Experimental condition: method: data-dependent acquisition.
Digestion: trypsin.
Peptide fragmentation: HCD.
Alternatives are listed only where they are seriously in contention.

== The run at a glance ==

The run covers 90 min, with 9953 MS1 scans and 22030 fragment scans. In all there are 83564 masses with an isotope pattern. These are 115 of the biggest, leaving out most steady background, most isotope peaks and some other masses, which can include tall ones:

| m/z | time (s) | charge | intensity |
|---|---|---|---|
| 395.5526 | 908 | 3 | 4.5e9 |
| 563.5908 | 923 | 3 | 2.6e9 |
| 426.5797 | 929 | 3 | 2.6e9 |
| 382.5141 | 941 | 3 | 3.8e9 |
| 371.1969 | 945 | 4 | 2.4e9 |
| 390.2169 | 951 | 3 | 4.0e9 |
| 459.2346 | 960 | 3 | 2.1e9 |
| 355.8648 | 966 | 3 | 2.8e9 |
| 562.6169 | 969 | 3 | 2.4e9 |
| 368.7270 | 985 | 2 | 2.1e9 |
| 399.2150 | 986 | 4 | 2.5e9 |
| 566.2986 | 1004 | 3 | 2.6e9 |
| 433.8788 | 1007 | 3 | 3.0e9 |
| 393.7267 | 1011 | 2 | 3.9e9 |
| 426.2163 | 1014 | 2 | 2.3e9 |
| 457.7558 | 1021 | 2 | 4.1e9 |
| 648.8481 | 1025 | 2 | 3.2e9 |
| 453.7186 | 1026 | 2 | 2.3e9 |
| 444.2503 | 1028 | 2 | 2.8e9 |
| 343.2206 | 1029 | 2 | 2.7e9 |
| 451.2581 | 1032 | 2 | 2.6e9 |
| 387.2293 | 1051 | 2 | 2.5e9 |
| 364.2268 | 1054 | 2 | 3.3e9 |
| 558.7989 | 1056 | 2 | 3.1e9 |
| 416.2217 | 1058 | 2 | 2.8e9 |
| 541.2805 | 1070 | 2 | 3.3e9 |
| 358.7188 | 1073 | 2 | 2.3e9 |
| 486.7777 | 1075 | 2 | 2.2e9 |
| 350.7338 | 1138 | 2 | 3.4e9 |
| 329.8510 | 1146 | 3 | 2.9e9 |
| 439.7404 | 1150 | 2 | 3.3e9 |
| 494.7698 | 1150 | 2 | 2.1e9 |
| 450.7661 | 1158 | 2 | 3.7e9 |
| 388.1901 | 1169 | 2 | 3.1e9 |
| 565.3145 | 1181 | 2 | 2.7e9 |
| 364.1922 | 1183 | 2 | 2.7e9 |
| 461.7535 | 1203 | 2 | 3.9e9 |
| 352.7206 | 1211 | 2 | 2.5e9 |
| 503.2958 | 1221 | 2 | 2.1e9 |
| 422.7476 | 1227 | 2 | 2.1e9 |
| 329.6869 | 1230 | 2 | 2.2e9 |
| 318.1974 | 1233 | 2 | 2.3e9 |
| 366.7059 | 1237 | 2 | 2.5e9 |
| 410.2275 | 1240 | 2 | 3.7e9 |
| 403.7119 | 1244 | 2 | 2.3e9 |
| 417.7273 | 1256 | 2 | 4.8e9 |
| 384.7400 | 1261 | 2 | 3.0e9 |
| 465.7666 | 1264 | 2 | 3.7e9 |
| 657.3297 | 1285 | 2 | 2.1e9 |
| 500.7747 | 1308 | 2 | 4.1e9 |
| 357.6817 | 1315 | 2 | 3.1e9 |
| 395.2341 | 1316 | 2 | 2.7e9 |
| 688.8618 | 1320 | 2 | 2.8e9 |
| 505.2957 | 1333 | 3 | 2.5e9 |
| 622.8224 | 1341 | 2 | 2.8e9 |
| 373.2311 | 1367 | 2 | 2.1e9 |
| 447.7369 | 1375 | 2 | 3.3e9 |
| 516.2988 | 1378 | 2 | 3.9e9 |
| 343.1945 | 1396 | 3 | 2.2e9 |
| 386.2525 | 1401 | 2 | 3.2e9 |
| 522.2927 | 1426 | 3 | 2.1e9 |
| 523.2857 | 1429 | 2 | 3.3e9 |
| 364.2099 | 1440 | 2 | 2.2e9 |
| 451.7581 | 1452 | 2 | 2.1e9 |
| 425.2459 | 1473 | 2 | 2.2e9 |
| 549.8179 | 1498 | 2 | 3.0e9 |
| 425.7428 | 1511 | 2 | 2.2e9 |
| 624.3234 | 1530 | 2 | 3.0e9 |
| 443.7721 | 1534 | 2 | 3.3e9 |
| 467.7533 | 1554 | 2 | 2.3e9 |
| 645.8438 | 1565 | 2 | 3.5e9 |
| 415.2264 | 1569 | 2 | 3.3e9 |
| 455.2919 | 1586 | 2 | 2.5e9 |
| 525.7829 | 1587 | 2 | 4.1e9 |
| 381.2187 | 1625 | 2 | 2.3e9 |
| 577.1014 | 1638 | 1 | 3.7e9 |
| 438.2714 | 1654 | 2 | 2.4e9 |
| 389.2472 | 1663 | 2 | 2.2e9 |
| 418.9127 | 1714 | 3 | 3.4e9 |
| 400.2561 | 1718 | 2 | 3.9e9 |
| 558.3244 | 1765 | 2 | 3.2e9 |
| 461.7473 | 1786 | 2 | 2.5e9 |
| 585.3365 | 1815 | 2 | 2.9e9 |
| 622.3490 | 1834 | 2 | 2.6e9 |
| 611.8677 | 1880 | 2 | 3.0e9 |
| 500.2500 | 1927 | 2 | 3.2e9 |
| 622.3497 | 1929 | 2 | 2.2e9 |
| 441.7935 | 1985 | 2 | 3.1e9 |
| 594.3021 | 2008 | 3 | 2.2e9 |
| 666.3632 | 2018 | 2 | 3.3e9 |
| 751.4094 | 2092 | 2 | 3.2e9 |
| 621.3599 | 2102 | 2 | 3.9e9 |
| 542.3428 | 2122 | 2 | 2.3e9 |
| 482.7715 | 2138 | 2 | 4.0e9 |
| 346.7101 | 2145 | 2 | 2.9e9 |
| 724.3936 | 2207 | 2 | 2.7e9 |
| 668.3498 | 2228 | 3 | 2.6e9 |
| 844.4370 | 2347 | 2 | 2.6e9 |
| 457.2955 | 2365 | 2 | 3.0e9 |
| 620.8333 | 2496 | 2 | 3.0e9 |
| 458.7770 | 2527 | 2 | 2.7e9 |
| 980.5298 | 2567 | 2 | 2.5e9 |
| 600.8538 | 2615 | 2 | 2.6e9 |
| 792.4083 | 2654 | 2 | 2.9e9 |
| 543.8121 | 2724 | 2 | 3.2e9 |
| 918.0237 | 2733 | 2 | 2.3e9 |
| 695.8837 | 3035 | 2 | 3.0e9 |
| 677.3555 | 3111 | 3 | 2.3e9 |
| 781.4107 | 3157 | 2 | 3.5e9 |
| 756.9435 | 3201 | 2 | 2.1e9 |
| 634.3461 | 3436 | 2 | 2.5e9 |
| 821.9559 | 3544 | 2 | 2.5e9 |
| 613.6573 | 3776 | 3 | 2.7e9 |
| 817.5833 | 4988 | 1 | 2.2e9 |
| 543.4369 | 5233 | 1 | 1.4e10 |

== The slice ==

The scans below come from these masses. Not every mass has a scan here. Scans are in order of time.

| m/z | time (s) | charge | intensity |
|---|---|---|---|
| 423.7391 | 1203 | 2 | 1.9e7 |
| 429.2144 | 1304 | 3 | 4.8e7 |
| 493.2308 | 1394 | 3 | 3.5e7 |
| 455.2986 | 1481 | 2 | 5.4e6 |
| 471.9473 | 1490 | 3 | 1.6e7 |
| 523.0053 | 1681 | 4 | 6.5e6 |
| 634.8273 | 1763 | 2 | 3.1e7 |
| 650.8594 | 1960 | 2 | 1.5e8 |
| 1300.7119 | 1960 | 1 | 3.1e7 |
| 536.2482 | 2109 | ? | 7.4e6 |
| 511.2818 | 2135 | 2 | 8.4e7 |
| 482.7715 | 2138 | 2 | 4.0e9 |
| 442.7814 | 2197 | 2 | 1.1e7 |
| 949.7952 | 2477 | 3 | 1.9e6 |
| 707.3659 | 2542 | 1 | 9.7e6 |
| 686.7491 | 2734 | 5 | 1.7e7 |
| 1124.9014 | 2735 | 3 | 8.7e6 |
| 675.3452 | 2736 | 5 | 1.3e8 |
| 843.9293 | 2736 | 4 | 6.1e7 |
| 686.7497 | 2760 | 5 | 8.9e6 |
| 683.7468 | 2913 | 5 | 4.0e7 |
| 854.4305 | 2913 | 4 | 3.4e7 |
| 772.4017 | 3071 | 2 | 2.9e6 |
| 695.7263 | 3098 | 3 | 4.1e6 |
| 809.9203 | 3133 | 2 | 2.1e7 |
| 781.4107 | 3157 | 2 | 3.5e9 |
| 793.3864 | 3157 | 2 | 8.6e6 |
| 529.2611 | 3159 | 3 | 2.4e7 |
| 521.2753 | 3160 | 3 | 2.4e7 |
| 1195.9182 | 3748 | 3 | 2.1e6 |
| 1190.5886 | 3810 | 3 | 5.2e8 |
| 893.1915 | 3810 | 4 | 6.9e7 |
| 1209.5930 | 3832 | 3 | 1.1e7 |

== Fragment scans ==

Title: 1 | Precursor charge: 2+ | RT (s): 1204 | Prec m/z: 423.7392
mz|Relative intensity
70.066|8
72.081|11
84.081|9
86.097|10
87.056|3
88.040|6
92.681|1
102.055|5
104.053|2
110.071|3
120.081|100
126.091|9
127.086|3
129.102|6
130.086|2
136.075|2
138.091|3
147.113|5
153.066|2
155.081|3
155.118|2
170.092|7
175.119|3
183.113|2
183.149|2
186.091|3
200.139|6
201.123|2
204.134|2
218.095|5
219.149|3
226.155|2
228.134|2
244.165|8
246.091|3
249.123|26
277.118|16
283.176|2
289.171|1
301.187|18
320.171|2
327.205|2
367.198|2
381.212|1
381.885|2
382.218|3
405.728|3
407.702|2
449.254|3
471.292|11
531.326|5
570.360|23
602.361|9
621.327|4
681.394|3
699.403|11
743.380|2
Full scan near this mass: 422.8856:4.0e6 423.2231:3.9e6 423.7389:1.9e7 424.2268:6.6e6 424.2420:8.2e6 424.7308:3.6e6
Ions assigned: y1 147.113; y2 244.165; y3 301.187; y4 471.292; y5 570.360; y6 699.403; b2 277.118; y1-18 129.102; y1-17 130.086; y2-18 226.155; y3-18 283.176; y6-18 681.394; a2 249.123; GP-28 internal 127.086; GP internal 155.081; K(+42.01)G-28 internal 200.139; K(+42.01)G internal 228.134; VK(+42.01)G internal 327.205; P immonium 70.066; V immonium 72.081; K-17 immonium 84.081; E immonium 102.055; F immonium 120.081; K(ac)-17 immonium 126.091
Plausible peptides:
1) FEVK(+42.01)GPK [high, 90%]

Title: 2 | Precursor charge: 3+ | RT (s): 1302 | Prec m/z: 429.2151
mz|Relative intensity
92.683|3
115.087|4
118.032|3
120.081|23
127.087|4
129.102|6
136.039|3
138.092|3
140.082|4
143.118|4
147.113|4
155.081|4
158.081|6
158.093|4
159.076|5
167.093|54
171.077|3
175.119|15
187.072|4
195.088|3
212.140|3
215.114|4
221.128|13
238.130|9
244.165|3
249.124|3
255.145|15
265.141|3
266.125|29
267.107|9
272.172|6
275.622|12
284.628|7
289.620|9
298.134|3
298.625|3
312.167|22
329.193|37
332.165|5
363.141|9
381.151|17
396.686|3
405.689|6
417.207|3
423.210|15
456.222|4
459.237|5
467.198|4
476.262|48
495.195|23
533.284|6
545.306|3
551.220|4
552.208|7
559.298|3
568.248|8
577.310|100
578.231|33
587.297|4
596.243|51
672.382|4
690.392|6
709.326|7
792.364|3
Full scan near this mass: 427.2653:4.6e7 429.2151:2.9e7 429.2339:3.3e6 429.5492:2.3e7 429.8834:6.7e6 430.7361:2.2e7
Ions assigned: y1 175.119; y2 272.172; y3 329.193; y4 476.262; y5 577.310; y6 690.392; b1 195.088; b2 266.125; b3 381.151; b4 495.195; b5 596.243; b5(2+) 298.625; b6 709.326; b7(2+) 405.689; y1-17 158.093; y2-17 255.145; y3-17 312.167; y4-17 459.237; y5-18 559.298; y6-18 672.382; b3-18 363.141; b5-18 578.231; b5-18(2+) 289.620; b7-18 792.364; b7-18(2+) 396.686; a1 167.093; a2 238.130; a4 467.198; a5 568.248; precursor-18(3+) 423.210; GP-28 internal 127.087; GP internal 155.081; AD-28 internal 159.076; AD internal 187.072; TF-28 internal 221.128; TF internal 249.124; F immonium 120.081
Plausible peptides:
1) (+57.02)-HADNTLTFGPR [low, 50%]
2) H(+57.02)ADNTLTFGPR [low, 40%]

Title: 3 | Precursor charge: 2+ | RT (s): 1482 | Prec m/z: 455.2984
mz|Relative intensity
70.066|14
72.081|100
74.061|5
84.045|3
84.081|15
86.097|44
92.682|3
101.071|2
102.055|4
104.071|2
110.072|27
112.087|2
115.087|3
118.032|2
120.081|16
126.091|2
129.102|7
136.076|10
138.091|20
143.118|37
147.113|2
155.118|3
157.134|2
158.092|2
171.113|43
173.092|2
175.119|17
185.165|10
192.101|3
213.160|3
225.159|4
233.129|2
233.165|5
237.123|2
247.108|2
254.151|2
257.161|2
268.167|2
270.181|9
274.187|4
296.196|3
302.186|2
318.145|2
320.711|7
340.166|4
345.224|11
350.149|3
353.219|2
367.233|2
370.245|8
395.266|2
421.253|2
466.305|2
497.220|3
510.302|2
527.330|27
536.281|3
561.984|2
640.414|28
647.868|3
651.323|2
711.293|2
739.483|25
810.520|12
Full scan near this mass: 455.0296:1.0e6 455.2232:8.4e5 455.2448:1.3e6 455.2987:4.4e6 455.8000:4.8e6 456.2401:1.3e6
Ions assigned: -
Plausible peptides: not identified

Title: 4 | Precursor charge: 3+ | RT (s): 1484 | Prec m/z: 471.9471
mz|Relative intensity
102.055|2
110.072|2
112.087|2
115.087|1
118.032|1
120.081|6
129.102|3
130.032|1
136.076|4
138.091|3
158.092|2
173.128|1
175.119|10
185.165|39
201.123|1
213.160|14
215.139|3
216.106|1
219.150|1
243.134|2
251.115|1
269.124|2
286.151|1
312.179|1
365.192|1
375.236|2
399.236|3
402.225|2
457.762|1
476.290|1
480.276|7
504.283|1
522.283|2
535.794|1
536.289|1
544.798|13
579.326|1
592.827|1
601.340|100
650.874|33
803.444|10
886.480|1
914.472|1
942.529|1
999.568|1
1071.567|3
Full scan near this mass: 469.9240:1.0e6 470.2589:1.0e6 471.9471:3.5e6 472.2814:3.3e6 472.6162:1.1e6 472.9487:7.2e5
Ions assigned: -
Plausible peptides: not identified

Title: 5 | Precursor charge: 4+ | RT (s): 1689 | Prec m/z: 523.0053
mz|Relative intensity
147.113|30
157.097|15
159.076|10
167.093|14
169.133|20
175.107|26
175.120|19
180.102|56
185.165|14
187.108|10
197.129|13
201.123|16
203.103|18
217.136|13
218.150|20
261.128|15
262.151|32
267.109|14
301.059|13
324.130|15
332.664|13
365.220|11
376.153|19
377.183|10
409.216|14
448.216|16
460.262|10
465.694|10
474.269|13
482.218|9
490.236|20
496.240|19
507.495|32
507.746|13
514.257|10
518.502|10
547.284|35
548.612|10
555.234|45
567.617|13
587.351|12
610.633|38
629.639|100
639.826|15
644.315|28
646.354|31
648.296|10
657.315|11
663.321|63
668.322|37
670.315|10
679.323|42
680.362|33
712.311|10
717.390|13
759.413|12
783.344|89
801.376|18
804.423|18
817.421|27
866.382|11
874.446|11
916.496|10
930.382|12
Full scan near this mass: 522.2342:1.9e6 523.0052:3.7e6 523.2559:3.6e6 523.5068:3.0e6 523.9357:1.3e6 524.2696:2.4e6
Ions assigned: y1 147.113; y2 218.150; y3 365.220; y6 680.362; y7 817.421; y7(2+) 409.216; y8 916.496; y11(2+) 639.826; y14(3+) 567.617; y15(3+) 610.633; y16(3+) 629.639; y17(3+) 663.321; b2 203.103; b17(3+) 648.296; y2-17 201.123; y9-17(2+) 514.257; a2 175.107; precursor-18(4+) 518.502
Plausible peptides:
1) TTGEH(+57.02)EVSFQVHSEVFAK [very low, 25%]
2) (+57.02)-TTGEHEVSFQVHSEVFAK [very low, 25%]
3) TTGEHE(+57.02)VSFQVHSEVFAK [very low, 10%]
4) TTGE(+57.02)HEVSFQVHSEVFAK [very low, 10%]
5) anything else [very low, 30%]

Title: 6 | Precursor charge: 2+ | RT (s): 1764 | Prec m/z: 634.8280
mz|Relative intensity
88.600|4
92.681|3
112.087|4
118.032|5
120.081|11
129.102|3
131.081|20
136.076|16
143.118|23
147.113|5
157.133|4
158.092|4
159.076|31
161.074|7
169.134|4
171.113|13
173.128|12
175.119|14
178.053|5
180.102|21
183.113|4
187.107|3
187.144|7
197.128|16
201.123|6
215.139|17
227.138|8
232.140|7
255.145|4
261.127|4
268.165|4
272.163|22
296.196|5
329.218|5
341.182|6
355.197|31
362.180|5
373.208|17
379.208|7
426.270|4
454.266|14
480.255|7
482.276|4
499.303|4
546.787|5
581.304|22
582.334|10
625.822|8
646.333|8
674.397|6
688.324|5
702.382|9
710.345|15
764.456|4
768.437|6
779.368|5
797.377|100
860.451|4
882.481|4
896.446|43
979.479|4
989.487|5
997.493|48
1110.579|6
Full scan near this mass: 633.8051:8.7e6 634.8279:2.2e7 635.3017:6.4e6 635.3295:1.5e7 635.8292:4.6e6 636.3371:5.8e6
Ions assigned: y1 175.119; y2 232.140; y3 379.208; y4 480.255; y5 581.304; y6 710.345; y7 797.377; y8 896.446; y9 997.493; y10 1110.579; b2 159.076; b3 272.163; b4 373.208; y1-17 158.092; y3-17 362.180; y7-18 779.368; y9-18 979.479; y10-18(2+) 546.787; b4-18 355.197; b5-18 454.266; a2 131.081; precursor-18(2+) 625.822; TV-28 internal 173.128; TV-18 internal 183.113; VS internal 187.107; LT-28 internal 187.144; LT-18 internal 197.128; TV internal 201.123; LT internal 215.139; R-17 immonium 112.087; F immonium 120.081
Plausible peptides:
1) SALTVSETTFGR [very high, 99%]

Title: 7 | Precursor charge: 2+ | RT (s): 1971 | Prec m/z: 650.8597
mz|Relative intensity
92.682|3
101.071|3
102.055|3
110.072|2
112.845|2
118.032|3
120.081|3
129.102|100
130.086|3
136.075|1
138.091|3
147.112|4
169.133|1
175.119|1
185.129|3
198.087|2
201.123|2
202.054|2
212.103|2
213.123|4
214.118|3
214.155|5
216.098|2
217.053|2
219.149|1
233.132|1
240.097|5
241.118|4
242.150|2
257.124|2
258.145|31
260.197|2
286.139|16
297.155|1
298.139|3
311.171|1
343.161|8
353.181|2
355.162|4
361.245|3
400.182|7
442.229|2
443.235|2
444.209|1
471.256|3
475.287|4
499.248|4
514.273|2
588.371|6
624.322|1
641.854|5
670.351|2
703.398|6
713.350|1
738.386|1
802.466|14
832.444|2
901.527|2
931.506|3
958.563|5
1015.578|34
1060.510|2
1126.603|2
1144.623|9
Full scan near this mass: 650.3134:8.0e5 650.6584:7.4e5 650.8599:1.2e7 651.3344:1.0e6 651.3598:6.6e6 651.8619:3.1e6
Ions assigned: y1 147.112; y2 260.197; y3 361.245; y4 475.287; y5 588.371; y6 703.398; y7 802.466; y8 901.527; y9 958.563; y10 1015.578; y11 1144.623; b2 286.139; b3 343.161; b4 400.182; b5 499.248; b7 713.350; y1-17 130.086; y11-18 1126.603; a1 129.102; a2 258.145; a5 471.256; precursor-18(2+) 641.854; NT-18 internal 198.087; GGV internal 214.118; NT internal 216.098; VDLN internal 442.229; DLNT internal 444.209; E immonium 102.055
Plausible peptides:
1) (+57.02)-VEGGVVDLNTLK [high, 85%]
2) anything else [very low, 15%]

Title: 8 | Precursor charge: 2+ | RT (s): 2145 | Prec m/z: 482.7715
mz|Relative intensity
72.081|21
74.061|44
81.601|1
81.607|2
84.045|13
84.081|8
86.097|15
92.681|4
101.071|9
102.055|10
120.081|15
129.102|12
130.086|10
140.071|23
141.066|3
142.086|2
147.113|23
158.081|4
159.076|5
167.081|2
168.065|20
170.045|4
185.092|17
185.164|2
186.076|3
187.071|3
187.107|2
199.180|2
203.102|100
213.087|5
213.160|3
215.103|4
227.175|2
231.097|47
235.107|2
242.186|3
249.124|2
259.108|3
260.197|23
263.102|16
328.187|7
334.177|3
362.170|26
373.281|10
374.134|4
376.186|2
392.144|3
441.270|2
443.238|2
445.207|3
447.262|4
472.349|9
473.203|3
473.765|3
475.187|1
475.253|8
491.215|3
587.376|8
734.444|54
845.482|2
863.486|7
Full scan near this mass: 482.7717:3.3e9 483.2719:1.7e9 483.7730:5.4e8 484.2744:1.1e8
Ions assigned: y1 147.113; y2 260.197; y3 373.281; y4 472.349; y5 587.376; y6 734.444; y7 863.486; b2 231.097; y1-18 129.102; y1-17 130.086; y2-18 242.186; y7-18 845.482; b2-18 213.087; b4-18 475.187; a1 74.061; a2 203.102; precursor-18(2+) 473.765; VI-28 internal 185.164; DV-28 internal 187.107; IL-28 internal 199.180; VI internal 213.160; DV internal 215.103; IL internal 227.175; FD-28 internal 235.107; FD internal 263.102; DVI internal 328.187; FDV internal 362.170; EFD-18 internal 374.134; EFD internal 392.144; DVIL internal 441.270; FDVI internal 475.253; EFDV internal 491.215; V immonium 72.081; E-18 immonium 84.045; K-17 immonium 84.081; L/I immonium 86.097; E immonium 102.055; F immonium 120.081
Plausible peptides:
1) TEFDVILK [very high, 99%]

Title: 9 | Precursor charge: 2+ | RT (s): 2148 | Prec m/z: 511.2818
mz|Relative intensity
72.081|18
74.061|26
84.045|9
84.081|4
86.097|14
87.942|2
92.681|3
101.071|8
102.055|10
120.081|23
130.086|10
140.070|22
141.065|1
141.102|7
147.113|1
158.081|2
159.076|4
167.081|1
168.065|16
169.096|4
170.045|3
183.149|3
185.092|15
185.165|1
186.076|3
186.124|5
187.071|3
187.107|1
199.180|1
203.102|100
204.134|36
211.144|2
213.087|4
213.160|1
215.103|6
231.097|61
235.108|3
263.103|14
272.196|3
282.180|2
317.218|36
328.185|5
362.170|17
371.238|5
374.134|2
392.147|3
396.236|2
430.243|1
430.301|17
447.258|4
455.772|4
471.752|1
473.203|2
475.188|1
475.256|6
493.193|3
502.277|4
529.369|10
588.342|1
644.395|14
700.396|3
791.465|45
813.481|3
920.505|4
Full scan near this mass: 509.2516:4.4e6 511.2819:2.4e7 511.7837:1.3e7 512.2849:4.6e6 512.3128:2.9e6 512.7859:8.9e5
Ions assigned: -
Plausible peptides: no confident match

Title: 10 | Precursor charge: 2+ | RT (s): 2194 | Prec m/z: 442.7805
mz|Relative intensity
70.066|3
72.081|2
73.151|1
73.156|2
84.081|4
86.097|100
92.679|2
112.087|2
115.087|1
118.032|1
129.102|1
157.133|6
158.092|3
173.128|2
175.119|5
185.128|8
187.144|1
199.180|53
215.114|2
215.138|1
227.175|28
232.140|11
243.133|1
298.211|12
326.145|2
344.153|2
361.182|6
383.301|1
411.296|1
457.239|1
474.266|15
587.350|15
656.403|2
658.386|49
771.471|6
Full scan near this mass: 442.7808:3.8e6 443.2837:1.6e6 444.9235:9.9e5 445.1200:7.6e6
Ions assigned: y1 175.119; y2 232.140; y3 361.182; y4 474.266; y5 587.350; y6 658.386; y7 771.471; b2 227.175; b3 298.211; b4 411.296; y1-17 158.092; y2-17 215.114; y3-17 344.153; y4-17 457.239; a2 199.180; a4 383.301; LA-28 internal 157.133; LA internal 185.128; LE-28 internal 215.138; LE internal 243.133; L/I immonium 86.097; R-17 immonium 112.087
Plausible peptides:
1) LLALLEGR [very high, 99%]

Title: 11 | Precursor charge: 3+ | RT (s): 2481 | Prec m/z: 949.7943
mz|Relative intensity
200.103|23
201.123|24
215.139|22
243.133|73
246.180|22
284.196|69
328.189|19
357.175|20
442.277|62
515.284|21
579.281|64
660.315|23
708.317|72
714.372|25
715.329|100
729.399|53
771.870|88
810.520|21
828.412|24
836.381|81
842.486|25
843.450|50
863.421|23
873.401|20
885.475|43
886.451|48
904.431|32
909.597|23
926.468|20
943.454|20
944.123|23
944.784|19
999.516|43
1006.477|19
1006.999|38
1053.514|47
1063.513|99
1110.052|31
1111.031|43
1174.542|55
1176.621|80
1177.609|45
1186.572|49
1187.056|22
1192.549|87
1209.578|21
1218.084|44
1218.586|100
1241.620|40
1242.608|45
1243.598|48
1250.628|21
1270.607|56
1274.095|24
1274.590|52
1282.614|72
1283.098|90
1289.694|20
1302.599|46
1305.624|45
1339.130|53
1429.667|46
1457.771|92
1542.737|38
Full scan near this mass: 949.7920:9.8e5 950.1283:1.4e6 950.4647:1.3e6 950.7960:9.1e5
Ions assigned: y2 246.180; y5 579.281; y6 708.317; y7 836.381; y9 1063.513; y10 1192.549; y11 1305.624; y20(2+) 1174.542; y21(2+) 1218.084; y23(2+) 1339.130; b3 284.196; b11 1186.572; b13 1429.667; b13(2+) 715.329; b14 1542.737; b14(2+) 771.870; b15(2+) 828.412; y5-64 515.284; y22-17(2+) 1274.095; precursor-17(3+) 944.123; IE-28 internal 215.139; IE internal 243.133; DQL internal 357.175; y21(2+) isotope 1218.586; y22-17(2+) isotope 1274.590
Plausible peptides:
1) AVIESENSAERDQLLENLQEGM(+15.99)EVK [very high, 99%]

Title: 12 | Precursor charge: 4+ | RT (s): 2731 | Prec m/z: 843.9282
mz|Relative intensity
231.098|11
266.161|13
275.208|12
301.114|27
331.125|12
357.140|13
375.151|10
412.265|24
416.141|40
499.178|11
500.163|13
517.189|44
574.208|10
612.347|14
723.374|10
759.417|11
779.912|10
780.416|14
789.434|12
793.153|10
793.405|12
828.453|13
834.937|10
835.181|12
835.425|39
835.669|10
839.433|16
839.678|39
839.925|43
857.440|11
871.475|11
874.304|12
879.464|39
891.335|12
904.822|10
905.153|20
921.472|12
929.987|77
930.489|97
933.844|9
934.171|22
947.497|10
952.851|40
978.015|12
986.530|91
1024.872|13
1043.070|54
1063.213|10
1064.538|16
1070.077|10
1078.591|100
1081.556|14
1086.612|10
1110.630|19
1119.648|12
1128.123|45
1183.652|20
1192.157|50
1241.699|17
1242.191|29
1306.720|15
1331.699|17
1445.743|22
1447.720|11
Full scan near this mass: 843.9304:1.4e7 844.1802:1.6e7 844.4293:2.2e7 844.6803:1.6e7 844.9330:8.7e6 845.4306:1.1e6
Ions assigned: y2 275.208; y3 412.265; y5 612.347; y6 759.417; y9 1081.556; y11 1331.699; y12 1445.743; y12(2+) 723.374; y13(2+) 779.912; y15(2+) 879.464; y16(2+) 929.987; y17(2+) 986.530; y18(2+) 1043.070; y19(2+) 1078.591; y20(2+) 1128.123; y21(2+) 1192.157; y22(2+) 1241.699; y24(3+) 904.822; y25(3+) 933.844; y26(3+) 952.851; y28(3+) 1024.872; b3 301.114; b4 416.141; b5 517.189; b6 574.208; b9 891.335; y9-17 1064.538; y14-18(2+) 834.937; y14-17(2+) 835.425; y16-17(2+) 921.472; y17-17(2+) 978.015; y19-17(2+) 1070.077; y21-17(2+) 1183.652; b5-18 499.178; b5-17 500.163; b9-17 874.304; precursor-18(4+) 839.433; precursor-17(4+) 839.678; TE internal 231.098; HK internal 266.161; NDT internal 331.125; GSTE internal 375.151; y13(2+) isotope 780.416; precursor-17(4+) isotope 839.925; y24(3+) isotope 905.153; y16(2+) isotope 930.489; y25(3+) isotope 934.171; y22(2+) isotope 1242.191
Plausible peptides:
1) DANDTGSTEVQVALLTAQINHLQGHFAEHKK [very high, 99%]

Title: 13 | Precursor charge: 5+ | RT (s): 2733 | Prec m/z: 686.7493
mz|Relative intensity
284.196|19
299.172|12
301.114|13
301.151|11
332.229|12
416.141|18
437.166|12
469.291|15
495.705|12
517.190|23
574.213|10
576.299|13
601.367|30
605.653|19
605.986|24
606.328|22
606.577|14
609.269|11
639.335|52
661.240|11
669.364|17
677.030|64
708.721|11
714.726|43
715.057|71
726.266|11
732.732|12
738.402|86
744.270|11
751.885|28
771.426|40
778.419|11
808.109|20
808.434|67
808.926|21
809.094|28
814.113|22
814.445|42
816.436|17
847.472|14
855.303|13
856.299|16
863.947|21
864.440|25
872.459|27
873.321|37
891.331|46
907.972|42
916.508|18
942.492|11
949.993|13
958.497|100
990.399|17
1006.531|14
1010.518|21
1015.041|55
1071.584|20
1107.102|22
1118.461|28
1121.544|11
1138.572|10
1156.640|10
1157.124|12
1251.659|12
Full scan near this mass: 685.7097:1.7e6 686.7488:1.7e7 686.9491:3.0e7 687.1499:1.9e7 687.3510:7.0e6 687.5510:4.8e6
Against scan 12, this peptide measures about 57.03 Da heavier. The peaks in common include scan 12's b3, b4, b5, b6 and b9. Moved by the same mass: that scan's y2 to 332.229, y3 to 469.291, y5 to 669.364, y6 to 816.436, y9 to 1138.572.
Ions assigned: y2 332.229; y3 469.291; y5 669.364; y6 816.436; y8 1010.518; y9 1138.572; y10 1251.659; y12(2+) 751.885; y13(2+) 808.434; y14(2+) 872.459; y15(2+) 907.972; y15(3+) 605.653; y16(2+) 958.497; y16(3+) 639.335; y17(2+) 1015.041; y17(3+) 677.030; y18(2+) 1071.584; y18(3+) 714.726; y19(2+) 1107.102; y19(3+) 738.402; y20(2+) 1156.640; y20(3+) 771.426; y21(3+) 814.113; b3 301.114; b4 416.141; b5 517.190; b6 574.213; b7 661.240; b9 891.331; b10 990.399; b11 1118.461; y9-17 1121.544; y14-17(2+) 863.947; y16-17(2+) 949.993; y17-17(2+) 1006.531; b9-18 873.321; VAL internal 284.196; QVA internal 299.172; TAQ internal 301.151; y15(3+) isotope 605.986; y18(3+) isotope 715.057; y21(3+) isotope 814.445
Plausible peptides:
1) DANDTGSTEVQVALLTAQINHLQGHFAEHK(+57.02)K [low, 50%]
2) DANDTGSTEVQVALLTAQINHLQGHFAEH(+57.02)KK [very low, 15%]
3) DANDTGSTEVQVALLTAQINHLQGHFAEHKK(+57.02) [very low, 5%]
4) anything else [very low, 30%]

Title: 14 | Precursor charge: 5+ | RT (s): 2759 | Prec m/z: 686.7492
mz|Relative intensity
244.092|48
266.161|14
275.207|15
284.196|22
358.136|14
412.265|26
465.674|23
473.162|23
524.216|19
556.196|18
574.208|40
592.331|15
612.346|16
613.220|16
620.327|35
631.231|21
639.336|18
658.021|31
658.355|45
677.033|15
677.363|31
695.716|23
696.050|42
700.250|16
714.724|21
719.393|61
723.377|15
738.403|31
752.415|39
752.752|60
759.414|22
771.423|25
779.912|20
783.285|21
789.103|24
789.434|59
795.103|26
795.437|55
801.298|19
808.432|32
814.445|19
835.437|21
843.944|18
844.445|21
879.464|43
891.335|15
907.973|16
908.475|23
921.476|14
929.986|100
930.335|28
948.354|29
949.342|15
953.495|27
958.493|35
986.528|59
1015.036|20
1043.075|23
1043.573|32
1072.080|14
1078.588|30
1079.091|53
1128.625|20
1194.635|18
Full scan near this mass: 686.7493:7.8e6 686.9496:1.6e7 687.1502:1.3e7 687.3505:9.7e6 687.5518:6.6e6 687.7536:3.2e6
Compared with scan 12, this peptide measures about 57.03 Da heavier. Recurring here: scan 12's y6, y12(2+), y13(2+), y15(2+), y16(2+), y17(2+), y18(2+) and y19(2+). Moved by the same mass: that scan's b3 to 358.136, b4 to 473.162, b5 to 574.208, b6 to 631.231, b9 to 948.354.
Ions assigned: y2 275.207; y3 412.265; y5 612.346; y6 759.414; y8 953.495; y10 1194.635; y12(2+) 723.377; y13(2+) 779.912; y14(2+) 843.944; y15(2+) 879.464; y16(2+) 929.986; y16(3+) 620.327; y17(2+) 986.528; y17(3+) 658.021; y18(2+) 1043.075; y18(3+) 695.716; y19(2+) 1078.588; y19(3+) 719.393; y20(3+) 752.415; y21(3+) 795.103; b2 244.092; b3 358.136; b4 473.162; b5 574.208; b6 631.231; b9 948.354; y14-17(2+) 835.437; y16-17(2+) 921.476; b5-18 556.196; b6-18 613.220; b7-18 700.250; b8-18 801.298; b9-18 930.335; HK internal 266.161; VAL internal 284.196; y17(3+) isotope 658.355; y18(3+) isotope 696.050; y20(3+) isotope 752.752; y21(3+) isotope 795.437; y14(2+) isotope 844.445; y18(2+) isotope 1043.573; y19(2+) isotope 1079.091
Plausible peptides:
1) (+57.02)-DANDTGSTEVQVALLTAQINHLQGHFAEHKK [moderate, 70%]
2) anything else [very low, 30%]

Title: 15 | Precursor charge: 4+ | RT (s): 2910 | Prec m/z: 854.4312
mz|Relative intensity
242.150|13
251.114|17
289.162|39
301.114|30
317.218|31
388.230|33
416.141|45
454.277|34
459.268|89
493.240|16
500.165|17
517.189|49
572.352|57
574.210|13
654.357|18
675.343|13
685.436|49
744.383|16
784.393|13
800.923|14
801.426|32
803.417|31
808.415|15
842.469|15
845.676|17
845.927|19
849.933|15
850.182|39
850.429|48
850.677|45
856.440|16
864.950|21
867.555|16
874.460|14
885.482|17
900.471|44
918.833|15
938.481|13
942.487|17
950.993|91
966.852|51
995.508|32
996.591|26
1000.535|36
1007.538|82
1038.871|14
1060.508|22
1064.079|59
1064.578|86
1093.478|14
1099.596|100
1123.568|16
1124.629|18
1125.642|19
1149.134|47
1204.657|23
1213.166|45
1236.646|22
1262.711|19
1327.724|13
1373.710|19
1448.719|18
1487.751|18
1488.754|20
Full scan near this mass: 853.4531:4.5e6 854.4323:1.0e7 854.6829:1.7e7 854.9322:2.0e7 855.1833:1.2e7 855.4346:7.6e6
Against scan 12, the neutral mass is about 42.01 Da heavier. The peaks in common include that scan's b3, b4, b5 and b6. Shifted by that mass: scan 12's y2 to 317.218, y3 to 454.277, y5 to 654.357, y6 to 801.426, y9 to 1123.568.
Ions assigned: y2 317.218; y3 454.277; y5 654.357; y6 801.426; y7 938.481; y8 995.508; y9 1123.568; y10 1236.646; y11 1373.710; y12 1487.751; y12(2+) 744.383; y13(2+) 800.923; y14(2+) 864.950; y15(2+) 900.471; y16(2+) 950.993; y17(2+) 1007.538; y18(2+) 1064.079; y19(2+) 1099.596; y20(2+) 1149.134; y21(2+) 1213.166; y24(3+) 918.833; y26(3+) 966.852; y27(3+) 1000.535; y28(3+) 1038.871; b3 301.114; b4 416.141; b5 517.189; b6 574.210; y6-17 784.393; y14-17(2+) 856.440; y16-17(2+) 942.487; y21-17(2+) 1204.657; b5-17 500.165; precursor-18(4+) 849.933; precursor-17(4+) 850.182; QI internal 242.150; precursor-17(4+) isotope 850.429; precursor-17(4+) 2nd isotope 850.677; y18(2+) isotope 1064.578; y12 isotope 1488.754
Plausible peptides:
1) DANDTGSTEVQVALLTAQINHLQGHFAEHK(+42.01)K [high, 90%]

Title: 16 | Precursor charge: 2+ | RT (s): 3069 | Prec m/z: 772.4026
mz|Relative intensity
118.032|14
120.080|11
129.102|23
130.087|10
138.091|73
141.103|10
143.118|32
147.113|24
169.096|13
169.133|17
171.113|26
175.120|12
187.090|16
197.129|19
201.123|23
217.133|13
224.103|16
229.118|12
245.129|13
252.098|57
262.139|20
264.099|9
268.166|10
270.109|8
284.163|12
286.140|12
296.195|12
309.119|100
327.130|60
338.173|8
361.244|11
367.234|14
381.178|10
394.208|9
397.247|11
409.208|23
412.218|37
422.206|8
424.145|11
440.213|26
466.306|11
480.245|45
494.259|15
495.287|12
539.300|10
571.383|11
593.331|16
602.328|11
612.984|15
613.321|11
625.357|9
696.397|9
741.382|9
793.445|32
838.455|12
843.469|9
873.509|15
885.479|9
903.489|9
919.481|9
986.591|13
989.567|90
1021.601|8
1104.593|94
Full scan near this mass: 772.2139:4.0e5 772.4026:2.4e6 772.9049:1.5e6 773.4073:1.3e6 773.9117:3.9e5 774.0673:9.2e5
Ions assigned: y1 147.113; y2 262.139; y3 409.208; y4 480.245; y5 593.331; y7 793.445; y9 989.567; y9(2+) 495.287; y10 1104.593; b3 270.109; b4 327.130; b5 440.213; y1-18 129.102; y1-17 130.087; b3-18 252.098; b4-18 309.119; b5-18 422.206; a5 412.218; GI-28 internal 143.118; PV-28 internal 169.133; GI internal 171.113; PV internal 197.129; SL internal 201.123; ID internal 229.118; GID internal 286.140; PVSL internal 397.247; F immonium 120.080
Plausible peptides:
1) D(-18.01)ATGIDPVSLIAFDK [low, 60%]
2) DAT(-18.01)GIDPVSLIAFDK [very low, 25%]

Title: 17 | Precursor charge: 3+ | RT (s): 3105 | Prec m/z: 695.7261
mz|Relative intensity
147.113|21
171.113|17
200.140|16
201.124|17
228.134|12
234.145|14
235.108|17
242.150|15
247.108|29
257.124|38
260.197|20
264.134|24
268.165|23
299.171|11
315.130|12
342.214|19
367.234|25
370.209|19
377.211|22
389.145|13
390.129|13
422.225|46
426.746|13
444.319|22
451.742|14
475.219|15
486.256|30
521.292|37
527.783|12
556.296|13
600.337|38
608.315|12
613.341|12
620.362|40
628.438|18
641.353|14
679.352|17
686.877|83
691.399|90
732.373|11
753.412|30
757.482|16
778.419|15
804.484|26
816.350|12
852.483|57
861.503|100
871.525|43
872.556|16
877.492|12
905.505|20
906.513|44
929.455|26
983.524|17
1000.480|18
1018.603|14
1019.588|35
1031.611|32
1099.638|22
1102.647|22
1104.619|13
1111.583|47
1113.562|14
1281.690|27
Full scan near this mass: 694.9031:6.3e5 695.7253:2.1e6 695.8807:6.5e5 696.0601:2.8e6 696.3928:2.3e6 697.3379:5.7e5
Ions assigned: y1 147.113; y2 234.145; y4 422.225; y5 521.292; y6 620.362; y7 691.399; y8 804.484; y9 861.503; y11 1031.611; y12 1102.647; b4 486.256; b6 753.412; b6(2+) 377.211; b7 852.483; b7(2+) 426.746; b8 983.524; b9(2+) 527.783; b10 1111.583; b10(2+) 556.296; b12 1281.690; b12(2+) 641.353; GL internal 171.113; GLG internal 228.134; AGL internal 242.150; PK(+42.01) internal 268.165; AGLG internal 299.171; PK(+42.01)V internal 367.234
Plausible peptides:
1) KDELPK(+42.01)VMAGLGIAVVSTSK [high, 90%]

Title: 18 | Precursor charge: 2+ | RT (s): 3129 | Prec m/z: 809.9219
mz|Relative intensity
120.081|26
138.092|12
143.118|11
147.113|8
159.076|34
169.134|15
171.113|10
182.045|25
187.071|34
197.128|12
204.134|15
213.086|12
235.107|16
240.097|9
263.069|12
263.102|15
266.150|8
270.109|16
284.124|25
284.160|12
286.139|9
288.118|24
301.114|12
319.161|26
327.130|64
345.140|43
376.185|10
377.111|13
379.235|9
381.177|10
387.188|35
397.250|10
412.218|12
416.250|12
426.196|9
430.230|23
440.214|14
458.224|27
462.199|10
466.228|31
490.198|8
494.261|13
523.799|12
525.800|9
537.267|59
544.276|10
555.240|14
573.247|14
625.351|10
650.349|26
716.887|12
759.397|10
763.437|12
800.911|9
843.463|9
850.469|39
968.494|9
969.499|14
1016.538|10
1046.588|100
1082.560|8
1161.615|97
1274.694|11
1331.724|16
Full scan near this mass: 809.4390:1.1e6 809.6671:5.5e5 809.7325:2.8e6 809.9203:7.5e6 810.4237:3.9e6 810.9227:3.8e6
Ions assigned: y1 147.113; y2 319.161; y3 466.228; y4 537.267; y5 650.349; y6 763.437; y7 850.469; y9 1046.588; y9(2+) 523.799; y10 1161.615; y11 1274.694; y12 1331.724; y13(2+) 716.887; b2 187.071; b3 288.118; b4 345.140; b5 458.224; b6 573.247; b10 969.499; b11 1082.560; b3-18 270.109; b4-18 327.130; b5-18 440.214; b6-18 555.240; a2 159.076; a5 430.230; precursor-18(2+) 800.911; GI-28 internal 143.118; PV-28 internal 169.134; GI internal 171.113; PV internal 197.128; DP internal 213.086; PVS-18 internal 266.150; PVS internal 284.160; GID internal 286.139; TGID internal 387.188; F immonium 120.081
Plausible peptides:
1) DATGIDPVSLIAFD(+57.02)K [low, 50%]
2) DATGIDPVSLIAFDK(+57.02) [very low, 25%]
3) anything else [very low, 25%]

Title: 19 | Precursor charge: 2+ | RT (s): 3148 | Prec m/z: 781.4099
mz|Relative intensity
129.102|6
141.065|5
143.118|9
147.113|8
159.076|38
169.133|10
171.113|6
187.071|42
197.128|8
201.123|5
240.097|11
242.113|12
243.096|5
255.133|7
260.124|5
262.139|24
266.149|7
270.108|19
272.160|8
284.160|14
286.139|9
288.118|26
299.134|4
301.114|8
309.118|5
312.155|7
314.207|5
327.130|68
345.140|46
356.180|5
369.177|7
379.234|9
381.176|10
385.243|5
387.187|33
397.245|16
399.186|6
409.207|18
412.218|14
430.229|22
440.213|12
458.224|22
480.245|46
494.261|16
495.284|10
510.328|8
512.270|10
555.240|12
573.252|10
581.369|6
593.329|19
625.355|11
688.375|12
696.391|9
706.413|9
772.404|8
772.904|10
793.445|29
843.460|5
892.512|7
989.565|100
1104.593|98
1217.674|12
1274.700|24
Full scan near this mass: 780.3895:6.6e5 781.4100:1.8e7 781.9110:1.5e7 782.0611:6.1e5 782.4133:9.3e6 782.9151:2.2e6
Ions assigned: y1 147.113; y2 262.139; y3 409.207; y4 480.245; y5 593.329; y6 706.413; y7 793.445; y8 892.512; y9 989.565; y9(2+) 495.284; y10 1104.593; y11 1217.674; y12 1274.700; y13(2+) 688.375; b2 187.071; b3 288.118; b4 345.140; b5 458.224; b6 573.252; y1-18 129.102; b3-18 270.108; b4-18 327.130; b5-18 440.213; b6-18 555.240; a2 159.076; a3 260.124; a5 430.229; precursor-18(2+) 772.404; GI-28 internal 143.118; PV-28 internal 169.133; GI internal 171.113; PV internal 197.128; SL internal 201.123; PVS-18 internal 266.149; TGI internal 272.160; PVS internal 284.160; GID internal 286.139; DPV internal 312.155; SLI internal 314.207; SLIA internal 385.243; TGID internal 387.187; PVSL internal 397.245; DPVS internal 399.186; PVSLI internal 510.328; PVSLIA internal 581.369; precursor-18(2+) isotope 772.904
Plausible peptides:
1) DATGIDPVSLIAFDK [very high, 99%]

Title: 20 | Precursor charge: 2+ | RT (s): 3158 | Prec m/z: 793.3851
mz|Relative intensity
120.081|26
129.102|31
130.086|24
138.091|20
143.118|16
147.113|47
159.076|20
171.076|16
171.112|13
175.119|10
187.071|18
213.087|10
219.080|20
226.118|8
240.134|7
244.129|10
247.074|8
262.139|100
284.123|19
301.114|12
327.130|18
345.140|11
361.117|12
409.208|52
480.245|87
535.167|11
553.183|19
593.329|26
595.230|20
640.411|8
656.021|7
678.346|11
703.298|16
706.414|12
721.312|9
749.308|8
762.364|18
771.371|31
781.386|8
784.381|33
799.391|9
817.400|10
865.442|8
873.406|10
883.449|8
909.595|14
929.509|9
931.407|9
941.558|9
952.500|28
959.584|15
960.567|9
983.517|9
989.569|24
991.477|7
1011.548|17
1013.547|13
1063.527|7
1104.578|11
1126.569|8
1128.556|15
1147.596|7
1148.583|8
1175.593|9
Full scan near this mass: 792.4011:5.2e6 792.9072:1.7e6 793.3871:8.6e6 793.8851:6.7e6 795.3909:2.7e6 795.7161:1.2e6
Relative to scan 19, this peptide measures about 23.95 Da heavier. Recurring here: that scan's b4, y1, y2, y3, y4, y5, y6 and y9. Shifted by that mass: that scan's y10 to 1128.556.
Ions assigned: y1 147.113; y2 262.139; y3 409.208; y4 480.245; y5 593.329; y6 706.414; y9 989.569; y10 1128.556; b2 187.071; b4 345.140; y1-18 129.102; y1-17 130.086; y2-18 244.129; b4-18 327.130; a2 159.076; precursor-18(2+) 784.381; GI-28 internal 143.118; GI internal 171.112; F immonium 120.081
Plausible peptides:
1) DATGIDPVSLIAFDK + an aluminium ion in place of three protons (+23.958 Da) (site open) [high, 90%]

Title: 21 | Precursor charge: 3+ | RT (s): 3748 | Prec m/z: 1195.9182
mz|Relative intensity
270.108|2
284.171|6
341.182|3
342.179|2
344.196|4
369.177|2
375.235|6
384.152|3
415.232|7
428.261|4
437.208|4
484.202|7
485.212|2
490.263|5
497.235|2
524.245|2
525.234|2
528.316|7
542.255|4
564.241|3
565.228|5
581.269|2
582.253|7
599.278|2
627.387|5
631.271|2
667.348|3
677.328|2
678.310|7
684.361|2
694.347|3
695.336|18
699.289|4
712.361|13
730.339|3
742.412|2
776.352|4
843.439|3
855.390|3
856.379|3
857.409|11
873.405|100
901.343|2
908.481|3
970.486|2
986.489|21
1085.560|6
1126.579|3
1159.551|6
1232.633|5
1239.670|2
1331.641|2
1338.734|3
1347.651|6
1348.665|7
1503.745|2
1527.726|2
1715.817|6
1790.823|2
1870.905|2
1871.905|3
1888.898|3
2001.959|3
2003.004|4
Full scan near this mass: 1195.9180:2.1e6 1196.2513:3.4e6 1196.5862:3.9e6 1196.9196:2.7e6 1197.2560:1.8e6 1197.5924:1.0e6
Ions assigned: -
Plausible peptides: no peptide assigned

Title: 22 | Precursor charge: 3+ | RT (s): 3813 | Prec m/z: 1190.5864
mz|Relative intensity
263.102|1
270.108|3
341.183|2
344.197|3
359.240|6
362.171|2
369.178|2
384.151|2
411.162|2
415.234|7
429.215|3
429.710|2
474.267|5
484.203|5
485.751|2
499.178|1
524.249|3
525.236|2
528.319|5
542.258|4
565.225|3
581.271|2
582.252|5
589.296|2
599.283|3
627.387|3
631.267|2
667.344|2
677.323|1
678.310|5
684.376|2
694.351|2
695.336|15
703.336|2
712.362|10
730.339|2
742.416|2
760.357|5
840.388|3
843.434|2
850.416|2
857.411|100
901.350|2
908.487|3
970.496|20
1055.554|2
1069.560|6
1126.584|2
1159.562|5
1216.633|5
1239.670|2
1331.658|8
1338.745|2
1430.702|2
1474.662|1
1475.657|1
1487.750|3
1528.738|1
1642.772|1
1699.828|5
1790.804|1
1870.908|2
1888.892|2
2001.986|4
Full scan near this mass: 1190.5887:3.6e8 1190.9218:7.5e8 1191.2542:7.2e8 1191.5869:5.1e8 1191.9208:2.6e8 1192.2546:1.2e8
Ions assigned: y3 359.240; y4 474.267; y5 589.296; y6 703.336; y7 760.357; y8 857.411; y8(2+) 429.215; y9 970.496; y9(2+) 485.751; y10 1069.560; y11 1216.633; y12 1331.658; y14 1487.750; y16 1699.828; y16(2+) 850.416; b5 542.258; b6 599.283; b7 712.362; b9 908.487; b10 1055.554; b11 1126.584; b12 1239.670; b13 1338.745; b18 1870.908; y8-17 840.388; b4-18 411.162; b5-18 524.249; b5-17 525.236; b6-18 581.271; b6-17 582.252; b7-18 694.351; b7-17 695.336; DF internal 263.102; PDG internal 270.108; PVF internal 344.197; VDF internal 362.171; PDGV internal 369.178; PGND internal 384.151; PVFA internal 415.234; PDGVD internal 484.203; PGNDD internal 499.178; PVFAI internal 528.319; PVFAIV internal 627.387
Plausible peptides:
1) EANNLGIPVFAIVDTNSDPDGVDFVIPGNDDAIR [very high, 99%]

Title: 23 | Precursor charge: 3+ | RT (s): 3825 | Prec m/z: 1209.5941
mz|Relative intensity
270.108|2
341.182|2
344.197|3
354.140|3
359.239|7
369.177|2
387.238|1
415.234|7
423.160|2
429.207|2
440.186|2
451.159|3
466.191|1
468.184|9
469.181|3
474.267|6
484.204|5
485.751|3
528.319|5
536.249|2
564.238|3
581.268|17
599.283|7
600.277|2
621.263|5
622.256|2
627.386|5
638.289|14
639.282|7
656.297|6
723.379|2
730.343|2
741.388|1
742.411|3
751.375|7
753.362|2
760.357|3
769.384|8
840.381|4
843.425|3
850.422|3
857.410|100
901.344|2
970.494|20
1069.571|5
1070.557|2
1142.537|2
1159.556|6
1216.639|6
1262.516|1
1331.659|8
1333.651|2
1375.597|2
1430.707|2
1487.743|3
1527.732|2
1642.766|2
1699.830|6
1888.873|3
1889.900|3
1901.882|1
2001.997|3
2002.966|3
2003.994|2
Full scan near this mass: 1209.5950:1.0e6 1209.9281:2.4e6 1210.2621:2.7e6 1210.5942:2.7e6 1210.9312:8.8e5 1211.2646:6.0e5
Ions assigned: y3 359.239; y4 474.267; y7 760.357; y8 857.410; y8(2+) 429.207; y9 970.494; y9(2+) 485.751; y10 1069.571; y11 1216.639; y12 1331.659; y13 1430.707; y14 1487.743; y16 1699.830; y16(2+) 850.422; y18 1901.882; b5 599.283; b6 656.297; b7 769.384; y8-17 840.381; b3-18 354.140; b4-18 468.184; b5-18 581.268; b6-18 638.289; b6-17 639.282; b7-18 751.375; a7 741.388; PDG internal 270.108; PVF internal 344.197; PDGV internal 369.177; PVFA internal 415.234; PDGVD internal 484.204; PVFAI internal 528.319; PVFAIV internal 627.386
Plausible peptides:
1) (+57.02)-EANNLGIPVFAIVDTNSDPDGVDFVIPGNDDAIR [very low, 20%]
2) E(+57.02)ANNLGIPVFAIVDTNSDPDGVDFVIPGNDDAIR [very low, 15%]
3) anything else [moderate, 65%]

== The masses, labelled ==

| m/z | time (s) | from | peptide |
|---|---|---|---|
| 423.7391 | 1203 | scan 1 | FEVK(+42.01)GPK |
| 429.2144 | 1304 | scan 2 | (+57.02)-HADNTLTFGPR (site uncertain) |
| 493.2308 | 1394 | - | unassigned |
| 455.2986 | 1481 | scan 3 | unassigned |
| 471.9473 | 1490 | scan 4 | unassigned |
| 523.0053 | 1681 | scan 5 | TTGEH(+57.02)EVSFQVHSEVFAK (only a guess) |
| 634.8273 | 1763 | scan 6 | SALTVSETTFGR |
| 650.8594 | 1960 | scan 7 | (+57.02)-VEGGVVDLNTLK |
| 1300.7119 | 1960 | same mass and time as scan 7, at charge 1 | (+57.02)-VEGGVVDLNTLK |
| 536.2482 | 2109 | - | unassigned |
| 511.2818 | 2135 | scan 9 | unassigned |
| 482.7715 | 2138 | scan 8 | TEFDVILK |
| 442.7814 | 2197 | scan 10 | LLALLEGR |
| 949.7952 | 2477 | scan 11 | AVIESENSAERDQLLENLQEGM(+15.99)EVK |
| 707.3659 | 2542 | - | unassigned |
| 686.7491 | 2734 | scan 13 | DANDTGSTEVQVALLTAQINHLQGHFAEHK(+57.02)K (uncertain) |
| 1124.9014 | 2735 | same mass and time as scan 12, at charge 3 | DANDTGSTEVQVALLTAQINHLQGHFAEHKK |
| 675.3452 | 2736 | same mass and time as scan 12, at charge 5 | DANDTGSTEVQVALLTAQINHLQGHFAEHKK |
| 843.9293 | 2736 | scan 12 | DANDTGSTEVQVALLTAQINHLQGHFAEHKK |
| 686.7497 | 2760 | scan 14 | (+57.02)-DANDTGSTEVQVALLTAQINHLQGHFAEHKK (uncertain) |
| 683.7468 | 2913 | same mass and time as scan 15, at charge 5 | DANDTGSTEVQVALLTAQINHLQGHFAEHK(+42.01)K |
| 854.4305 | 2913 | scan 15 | DANDTGSTEVQVALLTAQINHLQGHFAEHK(+42.01)K |
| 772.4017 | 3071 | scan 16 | D(-18.01)ATGIDPVSLIAFDK (site uncertain) |
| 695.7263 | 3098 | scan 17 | KDELPK(+42.01)VMAGLGIAVVSTSK |
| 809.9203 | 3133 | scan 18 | DATGIDPVSLIAFD(+57.02)K (uncertain) |
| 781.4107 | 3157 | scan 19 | DATGIDPVSLIAFDK |
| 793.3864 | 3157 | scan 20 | DATGIDPVSLIAFDK with an aluminium ion in place of three protons (+23.958 Da); the site is not settled |
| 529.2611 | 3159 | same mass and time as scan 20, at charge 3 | DATGIDPVSLIAFDK with an aluminium ion in place of three protons (+23.958 Da) (unlocalised) |
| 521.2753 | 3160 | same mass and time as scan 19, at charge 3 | DATGIDPVSLIAFDK |
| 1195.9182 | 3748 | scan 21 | unassigned |
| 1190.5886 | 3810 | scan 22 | EANNLGIPVFAIVDTNSDPDGVDFVIPGNDDAIR |
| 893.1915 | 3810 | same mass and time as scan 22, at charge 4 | EANNLGIPVFAIVDTNSDPDGVDFVIPGNDDAIR |
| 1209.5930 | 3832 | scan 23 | (+57.02)-EANNLGIPVFAIVDTNSDPDGVDFVIPGNDDAIR (only a guess) |